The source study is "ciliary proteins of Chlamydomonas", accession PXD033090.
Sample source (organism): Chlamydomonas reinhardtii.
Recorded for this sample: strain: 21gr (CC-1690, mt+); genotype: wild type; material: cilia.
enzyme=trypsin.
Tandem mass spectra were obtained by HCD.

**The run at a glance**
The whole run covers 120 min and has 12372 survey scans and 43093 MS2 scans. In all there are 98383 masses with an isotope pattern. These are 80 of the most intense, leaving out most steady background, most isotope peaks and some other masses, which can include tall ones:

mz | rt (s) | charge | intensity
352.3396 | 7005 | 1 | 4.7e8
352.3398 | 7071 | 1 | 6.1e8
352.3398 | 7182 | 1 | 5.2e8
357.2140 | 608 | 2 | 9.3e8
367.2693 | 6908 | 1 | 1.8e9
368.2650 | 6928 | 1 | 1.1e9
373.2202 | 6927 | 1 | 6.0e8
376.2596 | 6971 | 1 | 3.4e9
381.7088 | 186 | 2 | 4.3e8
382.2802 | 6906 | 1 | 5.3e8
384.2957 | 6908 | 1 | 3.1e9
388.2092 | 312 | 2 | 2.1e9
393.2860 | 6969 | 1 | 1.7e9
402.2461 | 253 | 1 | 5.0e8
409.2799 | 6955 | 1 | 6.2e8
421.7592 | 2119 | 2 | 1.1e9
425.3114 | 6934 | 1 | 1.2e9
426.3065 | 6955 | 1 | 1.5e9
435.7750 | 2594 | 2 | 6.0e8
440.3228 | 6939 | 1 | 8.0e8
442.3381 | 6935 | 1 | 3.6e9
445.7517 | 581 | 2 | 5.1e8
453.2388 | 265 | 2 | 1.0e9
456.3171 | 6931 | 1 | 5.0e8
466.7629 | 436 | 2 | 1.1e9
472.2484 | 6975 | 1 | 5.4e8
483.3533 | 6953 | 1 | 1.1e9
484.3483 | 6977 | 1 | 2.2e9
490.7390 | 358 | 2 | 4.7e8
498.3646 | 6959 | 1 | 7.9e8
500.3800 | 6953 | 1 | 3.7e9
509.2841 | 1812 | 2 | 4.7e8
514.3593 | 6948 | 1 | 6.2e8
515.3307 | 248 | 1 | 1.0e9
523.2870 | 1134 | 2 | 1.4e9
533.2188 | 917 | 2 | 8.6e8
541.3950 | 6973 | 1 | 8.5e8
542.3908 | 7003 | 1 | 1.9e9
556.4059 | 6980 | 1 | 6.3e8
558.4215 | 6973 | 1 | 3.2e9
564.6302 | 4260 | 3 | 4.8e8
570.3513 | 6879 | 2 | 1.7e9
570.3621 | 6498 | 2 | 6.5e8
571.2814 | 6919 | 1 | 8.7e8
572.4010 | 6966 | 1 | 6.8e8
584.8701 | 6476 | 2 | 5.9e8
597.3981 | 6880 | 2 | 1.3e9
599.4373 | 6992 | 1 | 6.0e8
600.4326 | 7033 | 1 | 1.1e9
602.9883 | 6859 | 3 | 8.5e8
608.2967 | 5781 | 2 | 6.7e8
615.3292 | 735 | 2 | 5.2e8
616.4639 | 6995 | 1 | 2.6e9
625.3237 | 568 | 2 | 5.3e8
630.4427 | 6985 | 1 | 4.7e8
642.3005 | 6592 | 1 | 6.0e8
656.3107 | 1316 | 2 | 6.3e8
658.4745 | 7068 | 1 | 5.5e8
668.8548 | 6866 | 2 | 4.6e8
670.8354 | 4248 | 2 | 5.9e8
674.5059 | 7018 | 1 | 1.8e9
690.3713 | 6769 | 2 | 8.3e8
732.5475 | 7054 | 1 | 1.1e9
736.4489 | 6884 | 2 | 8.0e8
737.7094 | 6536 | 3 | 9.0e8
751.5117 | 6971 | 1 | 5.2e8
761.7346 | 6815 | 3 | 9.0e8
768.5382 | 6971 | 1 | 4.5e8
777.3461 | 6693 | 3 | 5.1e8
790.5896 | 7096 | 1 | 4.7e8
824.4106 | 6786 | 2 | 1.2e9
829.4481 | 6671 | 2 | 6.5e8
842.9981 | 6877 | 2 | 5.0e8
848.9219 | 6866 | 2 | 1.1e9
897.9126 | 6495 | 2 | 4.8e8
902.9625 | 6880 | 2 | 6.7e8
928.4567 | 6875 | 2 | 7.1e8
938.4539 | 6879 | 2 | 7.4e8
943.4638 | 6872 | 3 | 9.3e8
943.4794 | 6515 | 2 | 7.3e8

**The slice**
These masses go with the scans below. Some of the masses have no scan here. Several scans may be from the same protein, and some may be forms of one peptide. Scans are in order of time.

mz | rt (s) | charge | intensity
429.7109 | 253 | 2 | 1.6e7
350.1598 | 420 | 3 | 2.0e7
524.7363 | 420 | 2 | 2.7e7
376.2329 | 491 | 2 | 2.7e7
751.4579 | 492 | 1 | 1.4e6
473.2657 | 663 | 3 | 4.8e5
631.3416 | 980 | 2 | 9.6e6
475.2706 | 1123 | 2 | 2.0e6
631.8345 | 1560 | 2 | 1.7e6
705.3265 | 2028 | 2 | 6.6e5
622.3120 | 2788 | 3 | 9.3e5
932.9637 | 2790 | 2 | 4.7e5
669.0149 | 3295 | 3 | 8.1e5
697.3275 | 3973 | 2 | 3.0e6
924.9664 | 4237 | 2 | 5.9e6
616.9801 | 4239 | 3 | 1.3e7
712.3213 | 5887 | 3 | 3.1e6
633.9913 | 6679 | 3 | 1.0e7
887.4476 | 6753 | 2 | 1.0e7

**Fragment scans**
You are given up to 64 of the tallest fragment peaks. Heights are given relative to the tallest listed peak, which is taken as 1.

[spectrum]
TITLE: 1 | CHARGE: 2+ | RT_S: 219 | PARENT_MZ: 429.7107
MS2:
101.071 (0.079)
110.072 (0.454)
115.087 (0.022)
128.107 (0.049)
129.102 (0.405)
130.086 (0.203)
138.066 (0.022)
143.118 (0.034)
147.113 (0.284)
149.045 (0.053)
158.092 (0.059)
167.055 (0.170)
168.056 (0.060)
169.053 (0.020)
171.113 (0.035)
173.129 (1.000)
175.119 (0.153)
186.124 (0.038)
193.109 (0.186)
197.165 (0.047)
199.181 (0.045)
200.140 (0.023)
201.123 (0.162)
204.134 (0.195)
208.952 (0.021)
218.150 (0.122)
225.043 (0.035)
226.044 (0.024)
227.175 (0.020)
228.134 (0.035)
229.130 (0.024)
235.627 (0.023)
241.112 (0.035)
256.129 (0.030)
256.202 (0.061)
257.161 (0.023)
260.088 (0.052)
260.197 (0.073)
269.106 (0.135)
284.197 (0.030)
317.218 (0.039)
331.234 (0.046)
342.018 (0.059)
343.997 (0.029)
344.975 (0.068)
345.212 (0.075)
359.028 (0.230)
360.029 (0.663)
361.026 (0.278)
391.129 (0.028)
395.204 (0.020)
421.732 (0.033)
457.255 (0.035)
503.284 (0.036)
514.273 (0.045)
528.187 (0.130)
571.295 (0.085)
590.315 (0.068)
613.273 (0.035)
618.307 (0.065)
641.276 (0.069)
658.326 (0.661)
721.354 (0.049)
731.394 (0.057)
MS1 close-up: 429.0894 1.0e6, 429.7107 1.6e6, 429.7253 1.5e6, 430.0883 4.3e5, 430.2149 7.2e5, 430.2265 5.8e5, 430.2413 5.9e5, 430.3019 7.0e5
Candidate: HMSGDLAK
Posterior probability: 99%
From: PAS domain-containing protein (CHLRE_08g362100v5, A0A2K3DGM5)
Peaks accounted for: 110.072 Imm-H, 129.102 y1-H2O, 130.086 y1-NH3, 147.113 y1, 200.140 y2-H2O, 201.123 y2-NH3, 218.150 y2, 241.112 a2, 260.088 internal-SGD, 269.106 b2, 331.234 y3, 391.129 internal-MSGD, 503.284 y5, 528.187 b5, 590.315 y6, 613.273 a6, 641.276 b6, 721.354 y7
Further peaks fit a co-eluting peptide: TVSGGPNAR (2+, m/z 429.72): 175.119 y1, 457.255 y4, 514.273 y5, 571.295 y6, 658.326 y7

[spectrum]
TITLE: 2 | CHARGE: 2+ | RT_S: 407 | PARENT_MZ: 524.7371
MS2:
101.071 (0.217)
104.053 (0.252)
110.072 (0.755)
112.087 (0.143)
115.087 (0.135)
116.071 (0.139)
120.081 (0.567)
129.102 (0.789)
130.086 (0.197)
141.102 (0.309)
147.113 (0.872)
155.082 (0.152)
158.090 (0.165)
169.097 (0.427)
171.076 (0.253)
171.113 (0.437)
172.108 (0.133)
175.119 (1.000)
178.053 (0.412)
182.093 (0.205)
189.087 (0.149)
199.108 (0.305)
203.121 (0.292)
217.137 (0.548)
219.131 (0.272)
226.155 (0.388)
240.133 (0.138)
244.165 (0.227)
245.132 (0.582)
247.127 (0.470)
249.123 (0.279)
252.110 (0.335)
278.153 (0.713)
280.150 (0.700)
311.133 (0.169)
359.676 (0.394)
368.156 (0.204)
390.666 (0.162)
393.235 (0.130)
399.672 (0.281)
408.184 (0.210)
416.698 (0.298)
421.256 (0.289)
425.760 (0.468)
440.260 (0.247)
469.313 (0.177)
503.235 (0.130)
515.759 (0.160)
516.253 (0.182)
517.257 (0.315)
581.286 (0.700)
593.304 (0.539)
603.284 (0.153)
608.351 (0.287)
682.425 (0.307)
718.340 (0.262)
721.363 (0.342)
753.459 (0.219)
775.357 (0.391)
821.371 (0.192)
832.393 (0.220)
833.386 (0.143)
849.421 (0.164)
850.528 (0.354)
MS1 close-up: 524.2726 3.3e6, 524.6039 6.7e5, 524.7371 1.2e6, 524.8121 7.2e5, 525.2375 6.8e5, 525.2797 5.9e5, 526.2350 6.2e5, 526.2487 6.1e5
Candidate: TDNHC[Carbamidomethyl]FVR
Posterior probability: 99%
From: PAS domain-containing protein (CHLRE_08g362100v5, A0A2K3DGM5)
Peaks accounted for: 110.072 Imm-H, 112.087 Imm-R-NH3, 120.081 Imm-F, 158.090 y1-NH3, 175.119 y1, 189.087 a2, 359.676 y5(2+), 408.184 y6-NH3(2+), 416.698 y6(2+), 421.256 y3, 581.286 y4, 718.340 y5, 832.393 y6

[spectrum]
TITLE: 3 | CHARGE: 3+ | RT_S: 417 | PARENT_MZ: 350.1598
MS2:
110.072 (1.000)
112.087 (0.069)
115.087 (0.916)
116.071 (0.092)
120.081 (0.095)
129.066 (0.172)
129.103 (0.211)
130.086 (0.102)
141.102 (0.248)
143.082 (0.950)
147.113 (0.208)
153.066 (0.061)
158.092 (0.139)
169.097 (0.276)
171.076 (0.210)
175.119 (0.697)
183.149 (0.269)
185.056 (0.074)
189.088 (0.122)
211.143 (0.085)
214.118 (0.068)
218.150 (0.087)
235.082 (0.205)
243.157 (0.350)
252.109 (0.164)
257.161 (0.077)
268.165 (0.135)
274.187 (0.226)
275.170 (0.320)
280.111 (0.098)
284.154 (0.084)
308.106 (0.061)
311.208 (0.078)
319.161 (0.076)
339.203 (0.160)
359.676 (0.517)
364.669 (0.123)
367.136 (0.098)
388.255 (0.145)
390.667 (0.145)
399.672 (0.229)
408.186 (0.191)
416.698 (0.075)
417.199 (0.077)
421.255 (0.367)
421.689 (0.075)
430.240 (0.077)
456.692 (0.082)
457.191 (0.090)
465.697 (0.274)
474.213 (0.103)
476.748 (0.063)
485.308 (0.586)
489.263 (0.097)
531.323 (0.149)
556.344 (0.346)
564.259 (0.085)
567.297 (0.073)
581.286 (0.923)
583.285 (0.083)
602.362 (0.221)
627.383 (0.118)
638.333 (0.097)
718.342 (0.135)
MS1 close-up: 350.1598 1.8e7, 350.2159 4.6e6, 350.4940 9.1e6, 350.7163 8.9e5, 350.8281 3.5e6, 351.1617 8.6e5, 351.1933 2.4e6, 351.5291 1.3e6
The same neutral mass as scan 2, at another charge and at about the same time. The peaks in common include scan 2's y1, y3, y4, y5, y5(2+) and y6(2+).
Candidate: TDNHC[Carbamidomethyl]FVR
Posterior probability: 99%
From: PAS domain-containing protein (CHLRE_08g362100v5, A0A2K3DGM5)
Peaks accounted for: 110.072 Imm-H, 112.087 Imm-R-NH3, 120.081 Imm-F, 158.092 y1-NH3, 175.119 y1, 189.088 a2, 257.161 y2-NH3, 274.187 y2, 359.676 y5(2+), 367.136 internal-DNH, 408.186 y6-NH3(2+), 416.698 y6(2+), 417.199 y6(2+)+i, 421.255 y3, 465.697 y7-NH3(2+), 474.213 y7(2+), 564.259 y4-NH3, 581.286 y4, 718.342 y5

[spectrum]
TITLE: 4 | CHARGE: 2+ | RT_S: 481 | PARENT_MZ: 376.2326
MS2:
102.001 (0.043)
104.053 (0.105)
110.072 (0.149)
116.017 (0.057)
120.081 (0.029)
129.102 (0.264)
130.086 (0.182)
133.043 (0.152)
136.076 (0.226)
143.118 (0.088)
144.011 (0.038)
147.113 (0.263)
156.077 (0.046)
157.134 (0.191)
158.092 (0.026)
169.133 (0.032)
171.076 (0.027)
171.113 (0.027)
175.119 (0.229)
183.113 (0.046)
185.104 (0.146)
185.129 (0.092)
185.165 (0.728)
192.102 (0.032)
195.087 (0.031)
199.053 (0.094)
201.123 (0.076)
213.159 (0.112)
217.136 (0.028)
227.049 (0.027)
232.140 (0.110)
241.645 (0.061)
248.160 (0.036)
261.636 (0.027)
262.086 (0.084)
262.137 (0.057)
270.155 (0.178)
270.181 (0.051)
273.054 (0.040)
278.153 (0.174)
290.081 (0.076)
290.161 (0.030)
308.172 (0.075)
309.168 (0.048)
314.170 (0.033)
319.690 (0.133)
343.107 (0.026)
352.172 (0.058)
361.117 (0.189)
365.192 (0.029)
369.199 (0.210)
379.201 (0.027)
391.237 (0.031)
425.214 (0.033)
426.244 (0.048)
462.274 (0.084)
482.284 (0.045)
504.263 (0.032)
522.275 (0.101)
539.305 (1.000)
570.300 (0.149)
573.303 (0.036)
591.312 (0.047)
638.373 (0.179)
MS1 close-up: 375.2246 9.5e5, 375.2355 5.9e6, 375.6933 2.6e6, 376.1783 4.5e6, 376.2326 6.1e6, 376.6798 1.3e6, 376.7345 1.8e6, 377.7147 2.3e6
Candidate: LVGLHGR
Posterior probability: 99%
From: PAS domain-containing protein (CHLRE_08g362100v5, A0A2K3DGM5)
Peaks accounted for: 110.072 Imm-H, 143.118 internal-GL-CO, 158.092 y1-NH3, 171.113 internal-GL, 175.119 y1, 185.165 a2, 195.087 internal-HG, 213.159 b2, 232.140 y2, 241.645 y4(2+), 270.155 y5(2+), 270.181 b3, 308.172 internal-GLH, 319.690 y6(2+), 352.172 y3-NH3, 365.192 internal-GLHG, 369.199 y3, 482.284 y4, 522.275 y5-NH3, 539.305 y5, 638.373 y6

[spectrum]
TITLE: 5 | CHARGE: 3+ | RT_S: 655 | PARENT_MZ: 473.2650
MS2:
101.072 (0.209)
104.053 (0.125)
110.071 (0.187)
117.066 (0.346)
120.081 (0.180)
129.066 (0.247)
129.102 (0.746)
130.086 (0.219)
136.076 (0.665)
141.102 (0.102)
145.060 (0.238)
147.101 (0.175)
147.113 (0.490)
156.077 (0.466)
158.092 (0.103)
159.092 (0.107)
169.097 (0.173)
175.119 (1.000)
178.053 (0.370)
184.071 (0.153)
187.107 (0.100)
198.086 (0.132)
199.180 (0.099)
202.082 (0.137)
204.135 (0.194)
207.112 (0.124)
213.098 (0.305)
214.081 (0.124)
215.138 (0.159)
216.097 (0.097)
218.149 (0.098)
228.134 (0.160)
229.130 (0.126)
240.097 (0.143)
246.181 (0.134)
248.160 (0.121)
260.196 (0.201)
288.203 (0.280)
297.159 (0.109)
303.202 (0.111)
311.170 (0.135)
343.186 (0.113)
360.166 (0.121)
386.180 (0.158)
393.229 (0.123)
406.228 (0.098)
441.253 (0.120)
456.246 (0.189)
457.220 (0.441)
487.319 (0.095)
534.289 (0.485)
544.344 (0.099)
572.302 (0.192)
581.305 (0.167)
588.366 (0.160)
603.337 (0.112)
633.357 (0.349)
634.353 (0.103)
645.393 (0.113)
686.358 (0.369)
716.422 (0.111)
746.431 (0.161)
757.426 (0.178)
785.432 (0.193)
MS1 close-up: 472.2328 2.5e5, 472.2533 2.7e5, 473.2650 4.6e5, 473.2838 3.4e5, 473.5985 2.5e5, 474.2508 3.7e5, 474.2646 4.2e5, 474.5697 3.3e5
Candidate: RLGNSTGVVGATSAK
Posterior probability: 99%
From: PAS domain-containing protein (CHLRE_08g362100v5, A0A2K3DGM5)
Peaks accounted for: 129.102 y1-H2O, 130.086 y1-NH3, 147.113 y1, 218.149 y2, 406.228 y4, 441.253 b4, 534.289 y6, 633.357 y7, 686.358 b7, 757.426 a8, 785.432 b8

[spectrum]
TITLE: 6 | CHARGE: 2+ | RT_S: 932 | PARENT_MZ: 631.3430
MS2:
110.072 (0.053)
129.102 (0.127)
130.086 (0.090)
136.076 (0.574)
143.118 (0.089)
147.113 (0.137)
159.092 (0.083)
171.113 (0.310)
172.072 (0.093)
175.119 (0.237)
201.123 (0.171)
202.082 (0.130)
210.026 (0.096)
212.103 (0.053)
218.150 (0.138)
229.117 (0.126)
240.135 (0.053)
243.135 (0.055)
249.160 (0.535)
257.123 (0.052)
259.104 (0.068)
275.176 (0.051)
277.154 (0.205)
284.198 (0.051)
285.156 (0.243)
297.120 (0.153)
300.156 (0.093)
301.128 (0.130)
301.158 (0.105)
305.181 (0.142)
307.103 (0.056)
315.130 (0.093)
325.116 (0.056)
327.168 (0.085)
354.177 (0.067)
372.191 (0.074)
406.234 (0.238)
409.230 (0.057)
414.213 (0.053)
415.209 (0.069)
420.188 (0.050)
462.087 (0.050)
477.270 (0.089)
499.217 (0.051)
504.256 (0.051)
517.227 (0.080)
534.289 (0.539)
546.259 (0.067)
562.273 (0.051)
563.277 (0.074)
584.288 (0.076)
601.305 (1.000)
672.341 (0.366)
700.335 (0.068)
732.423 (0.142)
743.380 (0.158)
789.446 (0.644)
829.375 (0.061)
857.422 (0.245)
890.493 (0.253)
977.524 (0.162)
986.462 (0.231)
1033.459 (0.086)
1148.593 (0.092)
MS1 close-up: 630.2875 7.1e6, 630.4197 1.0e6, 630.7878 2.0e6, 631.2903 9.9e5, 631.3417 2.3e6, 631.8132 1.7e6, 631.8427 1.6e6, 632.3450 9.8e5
Relative to scan 5, the neutral mass is about 156.10 Da lighter. Recurring here: that scan's y1, y2, y4 and y6. Moved by the same mass: scan 5's b4 to 285.156 (b3 here).
Candidate: LGNSTGVVGATSAK
Posterior probability: 99%
From: PAS domain-containing protein (CHLRE_08g362100v5, A0A2K3DGM5)
Peaks accounted for: 129.102 y1-H2O, 130.086 y1-NH3, 143.118 a2, 147.113 y1, 171.113 b2, 201.123 y2-NH3, 218.150 y2, 259.104 internal-GNS, 285.156 b3, 305.181 y3, 354.177 b4-H2O, 372.191 b4, 406.234 y4, 477.270 y5, 534.289 y6, 732.423 y8, 789.446 y9, 890.493 y10, 977.524 y11, 1148.593 y13
Further peaks fit a co-eluting peptide: YLENAAPGGAGSR (2+, m/z 631.81): 175.119 y1, 277.154 b2, 504.256 y6, 601.305 y7, 672.341 y8, 743.380 y9, 857.422 y10, 986.462 y11

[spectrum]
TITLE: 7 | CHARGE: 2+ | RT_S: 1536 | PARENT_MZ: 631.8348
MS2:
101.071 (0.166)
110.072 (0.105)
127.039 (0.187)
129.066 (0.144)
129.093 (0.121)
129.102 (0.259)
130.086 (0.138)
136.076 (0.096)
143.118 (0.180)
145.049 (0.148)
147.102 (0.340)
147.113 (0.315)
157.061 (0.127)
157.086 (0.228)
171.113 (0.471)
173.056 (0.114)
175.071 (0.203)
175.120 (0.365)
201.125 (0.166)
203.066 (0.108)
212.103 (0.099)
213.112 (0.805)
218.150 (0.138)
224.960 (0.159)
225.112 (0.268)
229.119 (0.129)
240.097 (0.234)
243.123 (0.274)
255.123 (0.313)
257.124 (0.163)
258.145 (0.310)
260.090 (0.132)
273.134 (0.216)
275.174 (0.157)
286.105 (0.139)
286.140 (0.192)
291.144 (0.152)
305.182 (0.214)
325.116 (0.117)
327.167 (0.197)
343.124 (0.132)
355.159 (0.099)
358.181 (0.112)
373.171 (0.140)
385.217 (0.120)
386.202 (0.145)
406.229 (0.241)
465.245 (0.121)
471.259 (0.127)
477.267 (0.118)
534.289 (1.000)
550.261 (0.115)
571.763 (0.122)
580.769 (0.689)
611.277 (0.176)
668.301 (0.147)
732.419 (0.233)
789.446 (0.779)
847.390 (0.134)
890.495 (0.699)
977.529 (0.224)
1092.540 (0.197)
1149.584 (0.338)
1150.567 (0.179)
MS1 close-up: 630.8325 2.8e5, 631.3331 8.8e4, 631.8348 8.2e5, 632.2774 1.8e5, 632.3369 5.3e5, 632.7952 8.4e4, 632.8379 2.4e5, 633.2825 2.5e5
Compared with scan 6, this peptide measures about 0.98 Da heavier. Recurring here: that scan's y3, y4, y5, y6, y8, y9, y10 and y11. Moved by the same mass: scan 6's b3 to 286.140, b4 to 373.171, y13 to 1149.584.
Candidate: LGN[Deamidated]STGVVGATSAK
Posterior probability: 99%
From: PAS domain-containing protein (CHLRE_08g362100v5, A0A2K3DGM5)
Peaks accounted for: 101.071 internal-GA-CO, 129.066 internal-GA, 129.102 y1-H2O, 130.086 y1-NH3, 143.118 a2, 147.113 y1, 171.113 b2, 173.056 internal-GN[Deamidated], 175.071 internal-N[Deamidated]S-CO, 201.125 y2-NH3, 203.066 internal-N[Deamidated]S, 218.150 y2, 258.145 a3, 260.090 internal-GN[Deamidated]S, 286.140 b3, 305.182 y3, 355.159 b4-H2O, 373.171 b4, 406.229 y4, 477.267 y5, 534.289 y6, 732.419 y8, 789.446 y9, 890.495 y10, 977.529 y11, 1149.584 y13

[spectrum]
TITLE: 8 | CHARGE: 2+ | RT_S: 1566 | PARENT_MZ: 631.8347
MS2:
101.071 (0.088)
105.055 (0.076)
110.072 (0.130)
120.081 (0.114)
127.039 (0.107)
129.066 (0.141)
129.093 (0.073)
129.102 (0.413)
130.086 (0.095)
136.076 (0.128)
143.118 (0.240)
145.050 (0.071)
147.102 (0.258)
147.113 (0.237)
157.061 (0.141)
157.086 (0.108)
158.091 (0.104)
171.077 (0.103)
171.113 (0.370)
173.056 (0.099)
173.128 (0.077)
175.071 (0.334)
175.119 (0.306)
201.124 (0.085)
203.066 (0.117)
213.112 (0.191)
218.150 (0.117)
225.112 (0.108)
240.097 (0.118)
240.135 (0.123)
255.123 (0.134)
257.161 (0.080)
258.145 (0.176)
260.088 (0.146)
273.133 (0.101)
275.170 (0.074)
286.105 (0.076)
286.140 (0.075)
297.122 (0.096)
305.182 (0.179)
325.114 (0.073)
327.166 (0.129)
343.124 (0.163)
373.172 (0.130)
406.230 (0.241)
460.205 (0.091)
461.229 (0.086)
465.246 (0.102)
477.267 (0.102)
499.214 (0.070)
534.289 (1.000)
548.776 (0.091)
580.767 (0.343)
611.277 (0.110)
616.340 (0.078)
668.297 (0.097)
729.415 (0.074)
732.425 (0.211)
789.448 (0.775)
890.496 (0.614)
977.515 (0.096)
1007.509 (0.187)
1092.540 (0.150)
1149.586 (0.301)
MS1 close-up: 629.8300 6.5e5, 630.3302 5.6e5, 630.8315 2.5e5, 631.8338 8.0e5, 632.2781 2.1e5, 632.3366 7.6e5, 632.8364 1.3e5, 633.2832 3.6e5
The same precursor as scan 7. The peaks in common include scan 7's y2, y3, y4, y5, y6, y8, y9 and y10.
Candidate: LGN[Deamidated]STGVVGATSAK
Posterior probability: 99%
From: PAS domain-containing protein (CHLRE_08g362100v5, A0A2K3DGM5)
Peaks accounted for: 101.071 internal-GA-CO, 129.066 internal-GA, 129.102 y1-H2O, 130.086 y1-NH3, 143.118 a2, 147.113 y1, 171.113 b2, 173.056 internal-GN[Deamidated], 175.071 internal-N[Deamidated]S-CO, 201.124 y2-NH3, 203.066 internal-N[Deamidated]S, 218.150 y2, 258.145 a3, 260.088 internal-GN[Deamidated]S, 286.140 b3, 305.182 y3, 373.172 b4, 406.230 y4, 477.267 y5, 534.289 y6, 732.425 y8, 789.448 y9, 890.496 y10

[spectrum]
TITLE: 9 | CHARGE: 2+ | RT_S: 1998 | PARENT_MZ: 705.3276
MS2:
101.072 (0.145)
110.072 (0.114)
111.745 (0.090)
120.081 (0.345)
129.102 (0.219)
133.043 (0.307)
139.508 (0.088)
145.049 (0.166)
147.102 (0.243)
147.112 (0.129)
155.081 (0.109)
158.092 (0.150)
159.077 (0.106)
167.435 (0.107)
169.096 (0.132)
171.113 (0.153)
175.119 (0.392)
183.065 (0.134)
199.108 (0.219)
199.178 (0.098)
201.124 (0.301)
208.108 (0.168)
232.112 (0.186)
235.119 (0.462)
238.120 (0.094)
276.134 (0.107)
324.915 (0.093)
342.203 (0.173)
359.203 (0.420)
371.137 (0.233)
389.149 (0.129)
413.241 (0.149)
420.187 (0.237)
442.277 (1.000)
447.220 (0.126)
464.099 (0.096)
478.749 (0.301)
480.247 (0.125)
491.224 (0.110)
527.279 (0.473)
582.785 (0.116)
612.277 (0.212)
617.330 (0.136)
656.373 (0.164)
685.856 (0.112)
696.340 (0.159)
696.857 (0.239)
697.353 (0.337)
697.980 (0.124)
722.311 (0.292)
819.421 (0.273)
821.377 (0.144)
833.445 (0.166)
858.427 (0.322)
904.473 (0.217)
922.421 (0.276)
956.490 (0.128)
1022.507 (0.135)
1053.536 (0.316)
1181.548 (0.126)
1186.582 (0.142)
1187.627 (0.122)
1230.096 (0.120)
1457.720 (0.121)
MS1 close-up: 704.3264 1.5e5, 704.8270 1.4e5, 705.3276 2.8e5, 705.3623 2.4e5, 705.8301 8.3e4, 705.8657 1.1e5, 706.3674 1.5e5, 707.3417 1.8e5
Candidate: EVC[Carbamidomethyl]VTVTM[Oxidation]DPSR
Posterior probability: 99%
From: PAS domain-containing protein (CHLRE_08g362100v5, A0A2K3DGM5)
Peaks accounted for: 133.043 Imm-C(cam), 158.092 y1-NH3, 175.119 y1, 201.124 a2, 359.203 y3, 371.137 b3-H2O, 389.149 b3, 722.311 y6, 821.377 y7, 858.427 y8-CH4SO, 922.421 y8

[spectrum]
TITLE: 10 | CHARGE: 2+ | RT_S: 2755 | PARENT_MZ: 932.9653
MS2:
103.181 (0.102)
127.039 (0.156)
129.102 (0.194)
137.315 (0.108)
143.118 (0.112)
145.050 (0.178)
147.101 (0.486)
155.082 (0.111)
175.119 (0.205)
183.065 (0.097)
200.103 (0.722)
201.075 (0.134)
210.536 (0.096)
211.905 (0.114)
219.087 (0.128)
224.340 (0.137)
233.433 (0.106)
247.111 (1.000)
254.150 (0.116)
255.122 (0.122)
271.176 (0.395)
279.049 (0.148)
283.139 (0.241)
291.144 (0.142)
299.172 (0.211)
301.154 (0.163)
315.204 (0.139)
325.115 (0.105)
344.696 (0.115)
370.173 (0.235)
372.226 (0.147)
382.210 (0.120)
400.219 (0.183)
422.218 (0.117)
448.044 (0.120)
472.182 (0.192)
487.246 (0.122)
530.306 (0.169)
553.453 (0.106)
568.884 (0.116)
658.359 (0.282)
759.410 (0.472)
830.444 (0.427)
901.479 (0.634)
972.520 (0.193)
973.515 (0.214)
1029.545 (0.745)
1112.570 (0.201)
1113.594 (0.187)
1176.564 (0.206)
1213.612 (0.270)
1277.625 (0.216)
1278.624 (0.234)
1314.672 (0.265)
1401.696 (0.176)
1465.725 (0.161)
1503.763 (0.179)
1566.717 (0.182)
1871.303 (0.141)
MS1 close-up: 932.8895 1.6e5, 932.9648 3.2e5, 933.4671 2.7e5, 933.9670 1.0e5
Candidate: AGAVTSTTM[Oxidation]GAAATGAGALNR
Posterior probability: 99%
From: PAS domain-containing protein (CHLRE_08g362100v5, A0A2K3DGM5)
Peaks accounted for: 175.119 y1, 200.103 b3, 271.176 a4, 299.172 b4, 372.226 a5, 382.210 b5-H2O, 400.219 b5, 487.246 b6, 530.306 y5, 658.359 y7, 759.410 y8, 830.444 y9, 901.479 y10, 972.520 y11, 973.515 y11+i, 1029.545 y12, 1176.564 y13, 1277.625 y14, 1278.624 y14+i, 1314.672 y15-CH4SO, 1465.725 y16

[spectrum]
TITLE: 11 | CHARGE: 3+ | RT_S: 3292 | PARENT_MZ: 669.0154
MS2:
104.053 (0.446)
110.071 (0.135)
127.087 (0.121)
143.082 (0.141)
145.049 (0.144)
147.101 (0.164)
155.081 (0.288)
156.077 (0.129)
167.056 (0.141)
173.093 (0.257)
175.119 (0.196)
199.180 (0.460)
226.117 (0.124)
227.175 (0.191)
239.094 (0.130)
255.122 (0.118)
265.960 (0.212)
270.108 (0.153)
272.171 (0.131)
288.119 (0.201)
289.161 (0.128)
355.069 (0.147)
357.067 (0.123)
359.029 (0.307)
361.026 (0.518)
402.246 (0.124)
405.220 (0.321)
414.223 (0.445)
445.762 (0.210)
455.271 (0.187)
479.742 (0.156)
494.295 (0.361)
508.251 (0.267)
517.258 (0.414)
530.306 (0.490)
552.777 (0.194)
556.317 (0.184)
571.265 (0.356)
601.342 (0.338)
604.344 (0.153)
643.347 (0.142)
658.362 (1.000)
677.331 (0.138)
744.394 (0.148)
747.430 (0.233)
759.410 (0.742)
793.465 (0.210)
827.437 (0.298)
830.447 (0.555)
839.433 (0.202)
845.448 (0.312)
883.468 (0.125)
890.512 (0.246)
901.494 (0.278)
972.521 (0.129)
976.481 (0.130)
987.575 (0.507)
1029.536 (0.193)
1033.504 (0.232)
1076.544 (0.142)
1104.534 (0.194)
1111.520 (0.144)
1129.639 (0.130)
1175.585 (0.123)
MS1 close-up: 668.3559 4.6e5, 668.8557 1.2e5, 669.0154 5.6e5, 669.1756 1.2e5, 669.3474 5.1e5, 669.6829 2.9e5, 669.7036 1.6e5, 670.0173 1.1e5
Against scan 10, the neutral mass is about 140.11 Da heavier. The peaks in common include that scan's y1, y5, y7, y8, y9, y10, y11 and y12.
Candidate: RAGAVTSTTMGAAATGAGALNR
Posterior probability: 99%
From: PAS domain-containing protein (CHLRE_08g362100v5, A0A2K3DGM5)
Peaks accounted for: 104.053 Imm-M, 143.082 internal-AA, 175.119 y1, 289.161 y2, 402.246 y3, 414.223 b9-H2O(2+), 455.271 b5, 479.742 b10-H2O(2+), 508.251 b11-H2O(2+), 517.258 b11(2+), 530.306 y5, 552.777 b12(2+), 556.317 b6, 601.342 y6, 643.347 b7, 658.362 y7, 744.394 b8, 759.410 y8, 827.437 b9-H2O, 830.447 y9, 845.448 b9, 883.468 y10-H2O, 901.494 y10, 972.521 y11, 976.481 b10, 1029.536 y12, 1033.504 b11, 1076.544 a12, 1104.534 b12, 1175.585 b13
Further peaks fit a co-eluting peptide: ATDAGPPPVAAAPPPAAGKPPR (3+, m/z 669.37): 173.093 b2, 272.171 y2, 288.119 b3, 793.465 y8, 987.575 y10, 1129.639 y12

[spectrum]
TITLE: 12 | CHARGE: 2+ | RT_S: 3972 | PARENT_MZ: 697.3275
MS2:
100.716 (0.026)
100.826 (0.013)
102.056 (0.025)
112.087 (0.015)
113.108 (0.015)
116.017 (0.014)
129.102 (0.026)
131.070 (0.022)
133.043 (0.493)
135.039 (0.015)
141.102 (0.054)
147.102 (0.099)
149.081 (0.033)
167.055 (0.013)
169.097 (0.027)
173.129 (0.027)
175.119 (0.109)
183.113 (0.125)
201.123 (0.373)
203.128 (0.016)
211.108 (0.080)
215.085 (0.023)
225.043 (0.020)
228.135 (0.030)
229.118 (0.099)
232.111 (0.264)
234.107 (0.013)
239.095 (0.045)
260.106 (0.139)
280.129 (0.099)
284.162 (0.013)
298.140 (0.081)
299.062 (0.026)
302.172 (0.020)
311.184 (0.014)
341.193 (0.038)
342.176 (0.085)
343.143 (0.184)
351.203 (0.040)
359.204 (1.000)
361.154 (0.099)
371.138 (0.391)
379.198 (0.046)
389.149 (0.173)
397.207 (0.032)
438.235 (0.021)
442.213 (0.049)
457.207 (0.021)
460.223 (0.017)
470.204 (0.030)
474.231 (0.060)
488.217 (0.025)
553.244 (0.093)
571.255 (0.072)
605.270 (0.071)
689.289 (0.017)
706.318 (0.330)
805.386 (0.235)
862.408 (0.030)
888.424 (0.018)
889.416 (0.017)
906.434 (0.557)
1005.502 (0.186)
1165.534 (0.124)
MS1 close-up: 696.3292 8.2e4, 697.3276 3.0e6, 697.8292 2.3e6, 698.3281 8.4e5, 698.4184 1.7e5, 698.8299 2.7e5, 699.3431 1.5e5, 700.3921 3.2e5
Relative to scan 9, the neutral mass is about 16.00 Da lighter. Recurring here: scan 9's b3, y1 and y3. Moved by the same mass: that scan's y6 to 706.318, y7 to 805.386, y8 to 906.434.
Candidate: EVC[Carbamidomethyl]VTVTMDPSR
Posterior probability: 99%
From: PAS domain-containing protein (CHLRE_08g362100v5, A0A2K3DGM5)
Peaks accounted for: 102.056 a1, 112.087 Imm-R-NH3, 133.043 Imm-C(cam), 175.119 y1, 201.123 a2, 211.108 b2-H2O, 229.118 b2, 232.111 internal-VC[Carbamidomethyl]-CO, 260.106 internal-VC[Carbamidomethyl], 284.162 internal-TVT-H2O, 302.172 internal-TVT, 341.193 y3-H2O, 342.176 y3-NH3, 359.204 y3, 361.154 a3, 371.138 b3-H2O, 389.149 b3, 457.207 y4-NH3, 460.223 a4, 470.204 b4-H2O, 474.231 y4, 488.217 b4, 571.255 b5-H2O, 605.270 y5, 689.289 y6-NH3, 706.318 y6, 805.386 y7, 888.424 y8-H2O, 889.416 y8-NH3, 906.434 y8, 1005.502 y9, 1165.534 y10

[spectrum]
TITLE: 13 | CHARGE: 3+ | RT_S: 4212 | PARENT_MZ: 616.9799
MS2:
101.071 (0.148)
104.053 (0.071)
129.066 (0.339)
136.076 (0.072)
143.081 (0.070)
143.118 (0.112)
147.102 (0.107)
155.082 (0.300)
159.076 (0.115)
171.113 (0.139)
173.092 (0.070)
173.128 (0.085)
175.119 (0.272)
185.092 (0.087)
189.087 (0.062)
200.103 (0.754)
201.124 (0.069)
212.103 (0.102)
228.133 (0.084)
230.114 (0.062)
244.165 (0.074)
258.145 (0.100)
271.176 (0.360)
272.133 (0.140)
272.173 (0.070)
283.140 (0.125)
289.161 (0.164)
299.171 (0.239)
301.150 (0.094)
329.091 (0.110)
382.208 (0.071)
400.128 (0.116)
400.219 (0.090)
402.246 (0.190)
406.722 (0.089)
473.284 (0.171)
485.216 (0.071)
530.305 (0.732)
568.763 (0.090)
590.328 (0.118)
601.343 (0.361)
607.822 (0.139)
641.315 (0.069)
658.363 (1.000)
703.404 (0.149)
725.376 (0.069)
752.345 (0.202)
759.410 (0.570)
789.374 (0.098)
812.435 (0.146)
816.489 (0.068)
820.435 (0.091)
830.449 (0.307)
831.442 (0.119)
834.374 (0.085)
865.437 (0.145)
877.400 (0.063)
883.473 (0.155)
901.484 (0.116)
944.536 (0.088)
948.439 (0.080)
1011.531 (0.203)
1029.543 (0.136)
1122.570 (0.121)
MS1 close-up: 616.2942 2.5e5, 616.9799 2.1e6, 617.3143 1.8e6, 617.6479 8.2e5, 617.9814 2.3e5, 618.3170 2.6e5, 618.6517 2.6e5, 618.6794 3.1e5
Against scan 10, the neutral mass is about 16.00 Da lighter. Recurring here: that scan's b5, y1, y5, y7, y8, y9, y10 and y12.
Candidate: AGAVTSTTMGAAATGAGALNR
Posterior probability: 99%
From: PAS domain-containing protein (CHLRE_08g362100v5, A0A2K3DGM5)
Peaks accounted for: 101.071 a2, 104.053 Imm-M, 129.066 b2, 143.081 internal-AA, 143.118 internal-AV-CO, 155.082 internal-AT-H2O, 159.076 internal-TG, 171.113 internal-AV, 173.092 internal-AT, 173.128 internal-VT-CO, 175.119 y1, 189.087 internal-TS, 200.103 b3, 201.124 internal-VT, 212.103 internal-ATG-H2O, 228.133 internal-LN, 230.114 internal-ATG, 271.176 a4, 272.133 y2-NH3, 289.161 y2, 299.171 b4, 301.150 internal-AATG, 382.208 b5-H2O, 400.219 b5, 402.246 y3, 406.722 y9-H2O(2+), 473.284 y4, 530.305 y5, 601.343 y6, 658.363 y7, 759.410 y8, 812.435 y9-H2O, 830.449 y9, 883.473 y10-H2O, 901.484 y10, 948.439 b11, 1011.531 y12-H2O, 1029.543 y12

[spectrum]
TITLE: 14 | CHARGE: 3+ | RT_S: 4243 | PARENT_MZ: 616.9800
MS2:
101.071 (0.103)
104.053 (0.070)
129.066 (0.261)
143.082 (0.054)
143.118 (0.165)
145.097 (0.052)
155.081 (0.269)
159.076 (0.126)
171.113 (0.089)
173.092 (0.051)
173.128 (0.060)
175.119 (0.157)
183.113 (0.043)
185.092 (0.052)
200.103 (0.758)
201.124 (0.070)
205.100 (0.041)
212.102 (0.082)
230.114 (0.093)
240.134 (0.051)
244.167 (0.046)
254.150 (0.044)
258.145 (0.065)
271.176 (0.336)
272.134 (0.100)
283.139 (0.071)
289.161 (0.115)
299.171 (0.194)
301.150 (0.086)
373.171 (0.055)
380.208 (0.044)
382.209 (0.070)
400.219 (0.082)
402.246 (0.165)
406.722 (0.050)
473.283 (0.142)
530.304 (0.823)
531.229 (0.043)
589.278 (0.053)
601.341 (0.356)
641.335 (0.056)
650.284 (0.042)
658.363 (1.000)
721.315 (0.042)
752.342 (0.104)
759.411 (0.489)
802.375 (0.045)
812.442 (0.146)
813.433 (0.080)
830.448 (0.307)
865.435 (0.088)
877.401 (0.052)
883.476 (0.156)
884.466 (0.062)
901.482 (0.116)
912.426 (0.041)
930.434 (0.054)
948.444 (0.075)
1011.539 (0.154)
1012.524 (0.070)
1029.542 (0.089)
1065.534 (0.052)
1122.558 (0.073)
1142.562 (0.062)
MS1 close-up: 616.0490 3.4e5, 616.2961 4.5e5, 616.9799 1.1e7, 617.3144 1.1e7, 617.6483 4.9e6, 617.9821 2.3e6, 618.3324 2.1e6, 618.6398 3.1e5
Same precursor as scan 13. Shared peaks include that scan's y4, y5, y6, y7, y8, y9, y10 and y12.
Candidate: AGAVTSTTMGAAATGAGALNR
Posterior probability: 99%
From: PAS domain-containing protein (CHLRE_08g362100v5, A0A2K3DGM5)
Peaks accounted for: 101.071 a2, 104.053 Imm-M, 129.066 b2, 143.082 internal-AA, 143.118 internal-AV-CO, 145.097 internal-AT-CO, 155.081 internal-AT-H2O, 159.076 internal-TG, 171.113 internal-AV, 173.092 internal-AT, 173.128 internal-VT-CO, 175.119 y1, 183.113 internal-VT-H2O, 200.103 b3, 201.124 internal-VT, 212.102 internal-ATG-H2O, 230.114 internal-ATG, 271.176 a4, 272.134 y2-NH3, 289.161 y2, 299.171 b4, 301.150 internal-AATG, 380.208 y8(2+), 382.209 b5-H2O, 400.219 b5, 402.246 y3, 406.722 y9-H2O(2+), 473.283 y4, 530.304 y5, 601.341 y6, 641.335 y7-NH3, 658.363 y7, 759.411 y8, 802.375 b9-H2O, 812.442 y9-H2O, 830.448 y9, 877.401 b10, 883.476 y10-H2O, 884.466 y10-NH3, 901.482 y10, 930.434 b11-H2O, 948.444 b11, 1011.539 y12-H2O, 1012.524 y12-NH3, 1029.542 y12, 1142.562 y13-H2O

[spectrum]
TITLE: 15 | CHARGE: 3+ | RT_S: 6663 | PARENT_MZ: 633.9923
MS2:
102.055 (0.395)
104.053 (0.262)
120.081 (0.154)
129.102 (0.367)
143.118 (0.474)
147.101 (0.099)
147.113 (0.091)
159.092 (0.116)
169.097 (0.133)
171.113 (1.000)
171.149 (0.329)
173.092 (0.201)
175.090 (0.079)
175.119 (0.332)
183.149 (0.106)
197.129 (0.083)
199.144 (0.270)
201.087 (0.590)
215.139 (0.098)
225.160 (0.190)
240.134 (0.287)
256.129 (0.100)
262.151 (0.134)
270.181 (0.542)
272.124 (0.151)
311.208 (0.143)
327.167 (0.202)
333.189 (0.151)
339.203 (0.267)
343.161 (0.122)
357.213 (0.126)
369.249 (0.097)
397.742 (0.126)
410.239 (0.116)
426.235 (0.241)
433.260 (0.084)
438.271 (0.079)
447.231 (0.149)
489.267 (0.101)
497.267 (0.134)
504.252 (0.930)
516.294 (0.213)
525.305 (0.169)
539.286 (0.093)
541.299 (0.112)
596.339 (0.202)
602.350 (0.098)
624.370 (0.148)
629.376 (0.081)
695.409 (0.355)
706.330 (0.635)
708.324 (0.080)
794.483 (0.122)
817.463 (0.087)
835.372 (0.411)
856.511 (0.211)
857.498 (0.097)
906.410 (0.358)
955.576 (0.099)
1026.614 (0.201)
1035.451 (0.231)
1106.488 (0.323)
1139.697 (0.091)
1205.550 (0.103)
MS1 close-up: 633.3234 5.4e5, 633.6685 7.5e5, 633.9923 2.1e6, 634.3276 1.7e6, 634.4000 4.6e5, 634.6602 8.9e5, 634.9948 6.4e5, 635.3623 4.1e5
Candidate: VAVVSPAAVAEAEAMGNASR
Posterior probability: 99%
From: PAS domain-containing protein (CHLRE_08g362100v5, A0A2K3DGM5)
Peaks accounted for: 102.055 Imm-E, 104.053 Imm-M, 143.118 a2, 169.097 internal-PA, 171.113 b2, 171.149 internal-VV-CO, 173.092 internal-AE-CO, 175.119 y1, 199.144 internal-VV, 201.087 internal-AE, 240.134 internal-PAA, 256.129 internal-SPA, 262.151 y2, 270.181 b3, 272.124 internal-AEA, 327.167 internal-SPAA, 333.189 y3, 339.203 internal-PAAV, 357.213 internal-AVVS, 369.249 b4, 410.239 internal-PAAVA, 438.271 b5-H2O, 447.231 y4, 504.252 y5, 539.286 internal-PAAVAE, 624.370 b7, 695.409 b8, 706.330 y7, 794.483 b9, 835.372 y8, 906.410 y9, 1035.451 y10, 1106.488 y11, 1205.550 y12
Further peaks fit a co-eluting peptide: KLAVNLIPFPR (2+, m/z 634.40): 516.294 y4, 629.376 y5, 955.576 y8, 1026.614 y9, 1139.697 y10

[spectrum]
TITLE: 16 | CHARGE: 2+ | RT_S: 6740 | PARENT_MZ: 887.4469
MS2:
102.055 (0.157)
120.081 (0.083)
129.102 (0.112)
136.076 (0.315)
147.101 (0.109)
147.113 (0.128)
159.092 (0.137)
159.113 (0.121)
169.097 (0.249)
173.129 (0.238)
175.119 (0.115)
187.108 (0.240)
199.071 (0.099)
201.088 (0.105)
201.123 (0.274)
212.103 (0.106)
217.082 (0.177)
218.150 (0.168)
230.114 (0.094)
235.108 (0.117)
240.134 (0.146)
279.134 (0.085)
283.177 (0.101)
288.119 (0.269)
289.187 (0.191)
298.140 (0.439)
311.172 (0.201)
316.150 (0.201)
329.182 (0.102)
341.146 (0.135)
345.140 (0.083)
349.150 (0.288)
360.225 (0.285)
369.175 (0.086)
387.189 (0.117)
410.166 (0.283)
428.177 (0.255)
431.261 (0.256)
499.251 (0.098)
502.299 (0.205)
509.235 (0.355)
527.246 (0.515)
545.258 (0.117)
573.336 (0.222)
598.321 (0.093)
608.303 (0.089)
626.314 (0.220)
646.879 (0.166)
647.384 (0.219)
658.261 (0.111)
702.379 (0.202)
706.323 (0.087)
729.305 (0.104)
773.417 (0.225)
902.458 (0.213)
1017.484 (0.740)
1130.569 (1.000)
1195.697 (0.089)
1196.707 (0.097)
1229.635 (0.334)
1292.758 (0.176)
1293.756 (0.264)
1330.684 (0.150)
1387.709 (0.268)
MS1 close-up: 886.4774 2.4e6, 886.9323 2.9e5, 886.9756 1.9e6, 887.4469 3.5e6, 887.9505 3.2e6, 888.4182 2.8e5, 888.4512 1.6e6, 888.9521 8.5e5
Candidate: VSEAGTVIDEAEAAAAAAK
Posterior probability: 99%
From: PAS domain-containing protein (CHLRE_08g362100v5, A0A2K3DGM5)
Peaks accounted for: 102.055 Imm-E, 129.102 y1-H2O, 147.113 y1, 159.113 a2, 169.097 b2-H2O, 187.108 b2, 199.071 internal-SE-H2O, 201.088 internal-EA, 201.123 y2-NH3, 212.103 internal-AGT-H2O, 217.082 internal-SE, 218.150 y2, 230.114 internal-AGT, 288.119 internal-SEA, 289.187 y3, 298.140 b3-H2O, 316.150 b3, 329.182 internal-AGTV, 345.140 internal-SEAG, 360.225 y4, 369.175 b4-H2O, 387.189 b4, 431.261 y5, 502.299 y6, 527.246 b6-H2O, 545.258 b6, 573.336 y7, 626.314 b7-H2O, 702.379 y8, 773.417 y9, 902.458 y10, 1017.484 y11, 1130.569 y12, 1229.635 y13, 1330.684 y14, 1387.709 y15

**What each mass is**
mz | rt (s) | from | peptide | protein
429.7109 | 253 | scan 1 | HMSGDLAK | PAS domain-containing protein (A0A2K3DGM5)
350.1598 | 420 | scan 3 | TDNHC[Carbamidomethyl]FVR | PAS domain-containing protein (A0A2K3DGM5)
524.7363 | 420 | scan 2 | TDNHC[Carbamidomethyl]FVR | PAS domain-containing protein (A0A2K3DGM5)
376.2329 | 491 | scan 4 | LVGLHGR | PAS domain-containing protein (A0A2K3DGM5)
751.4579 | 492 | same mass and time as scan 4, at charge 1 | LVGLHGR | PAS domain-containing protein (A0A2K3DGM5)
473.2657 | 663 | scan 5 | RLGNSTGVVGATSAK | PAS domain-containing protein (A0A2K3DGM5)
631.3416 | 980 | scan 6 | LGNSTGVVGATSAK | PAS domain-containing protein (A0A2K3DGM5)
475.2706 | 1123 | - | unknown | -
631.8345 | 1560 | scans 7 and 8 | LGN[Deamidated]STGVVGATSAK | PAS domain-containing protein (A0A2K3DGM5)
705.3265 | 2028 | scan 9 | EVC[Carbamidomethyl]VTVTM[Oxidation]DPSR | PAS domain-containing protein (A0A2K3DGM5)
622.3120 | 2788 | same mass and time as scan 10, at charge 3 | AGAVTSTTM[Oxidation]GAAATGAGALNR | PAS domain-containing protein (A0A2K3DGM5)
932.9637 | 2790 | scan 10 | AGAVTSTTM[Oxidation]GAAATGAGALNR | PAS domain-containing protein (A0A2K3DGM5)
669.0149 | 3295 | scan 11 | RAGAVTSTTMGAAATGAGALNR | PAS domain-containing protein (A0A2K3DGM5)
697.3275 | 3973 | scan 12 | EVC[Carbamidomethyl]VTVTMDPSR | PAS domain-containing protein (A0A2K3DGM5)
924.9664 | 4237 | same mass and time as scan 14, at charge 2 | AGAVTSTTMGAAATGAGALNR | PAS domain-containing protein (A0A2K3DGM5)
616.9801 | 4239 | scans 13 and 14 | AGAVTSTTMGAAATGAGALNR | PAS domain-containing protein (A0A2K3DGM5)
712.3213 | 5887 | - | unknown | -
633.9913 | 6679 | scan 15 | VAVVSPAAVAEAEAMGNASR | PAS domain-containing protein (A0A2K3DGM5)
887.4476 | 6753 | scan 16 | VSEAGTVIDEAEAAAAAAK | PAS domain-containing protein (A0A2K3DGM5)

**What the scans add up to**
- Scans 1, 2, 3, 4, 5, 6, 7, 8, 9, 10, 11, 12, 13, 14, 15 and 16: 10 peptides of PAS domain-containing protein (CHLRE_08g362100v5, A0A2K3DGM5). These scans cover residues 833-840, 848-859, 887-894, 1018-1024, 1065-1083, 1177-1198, 1203-1217 and 1322-1341 of its 2848 residues.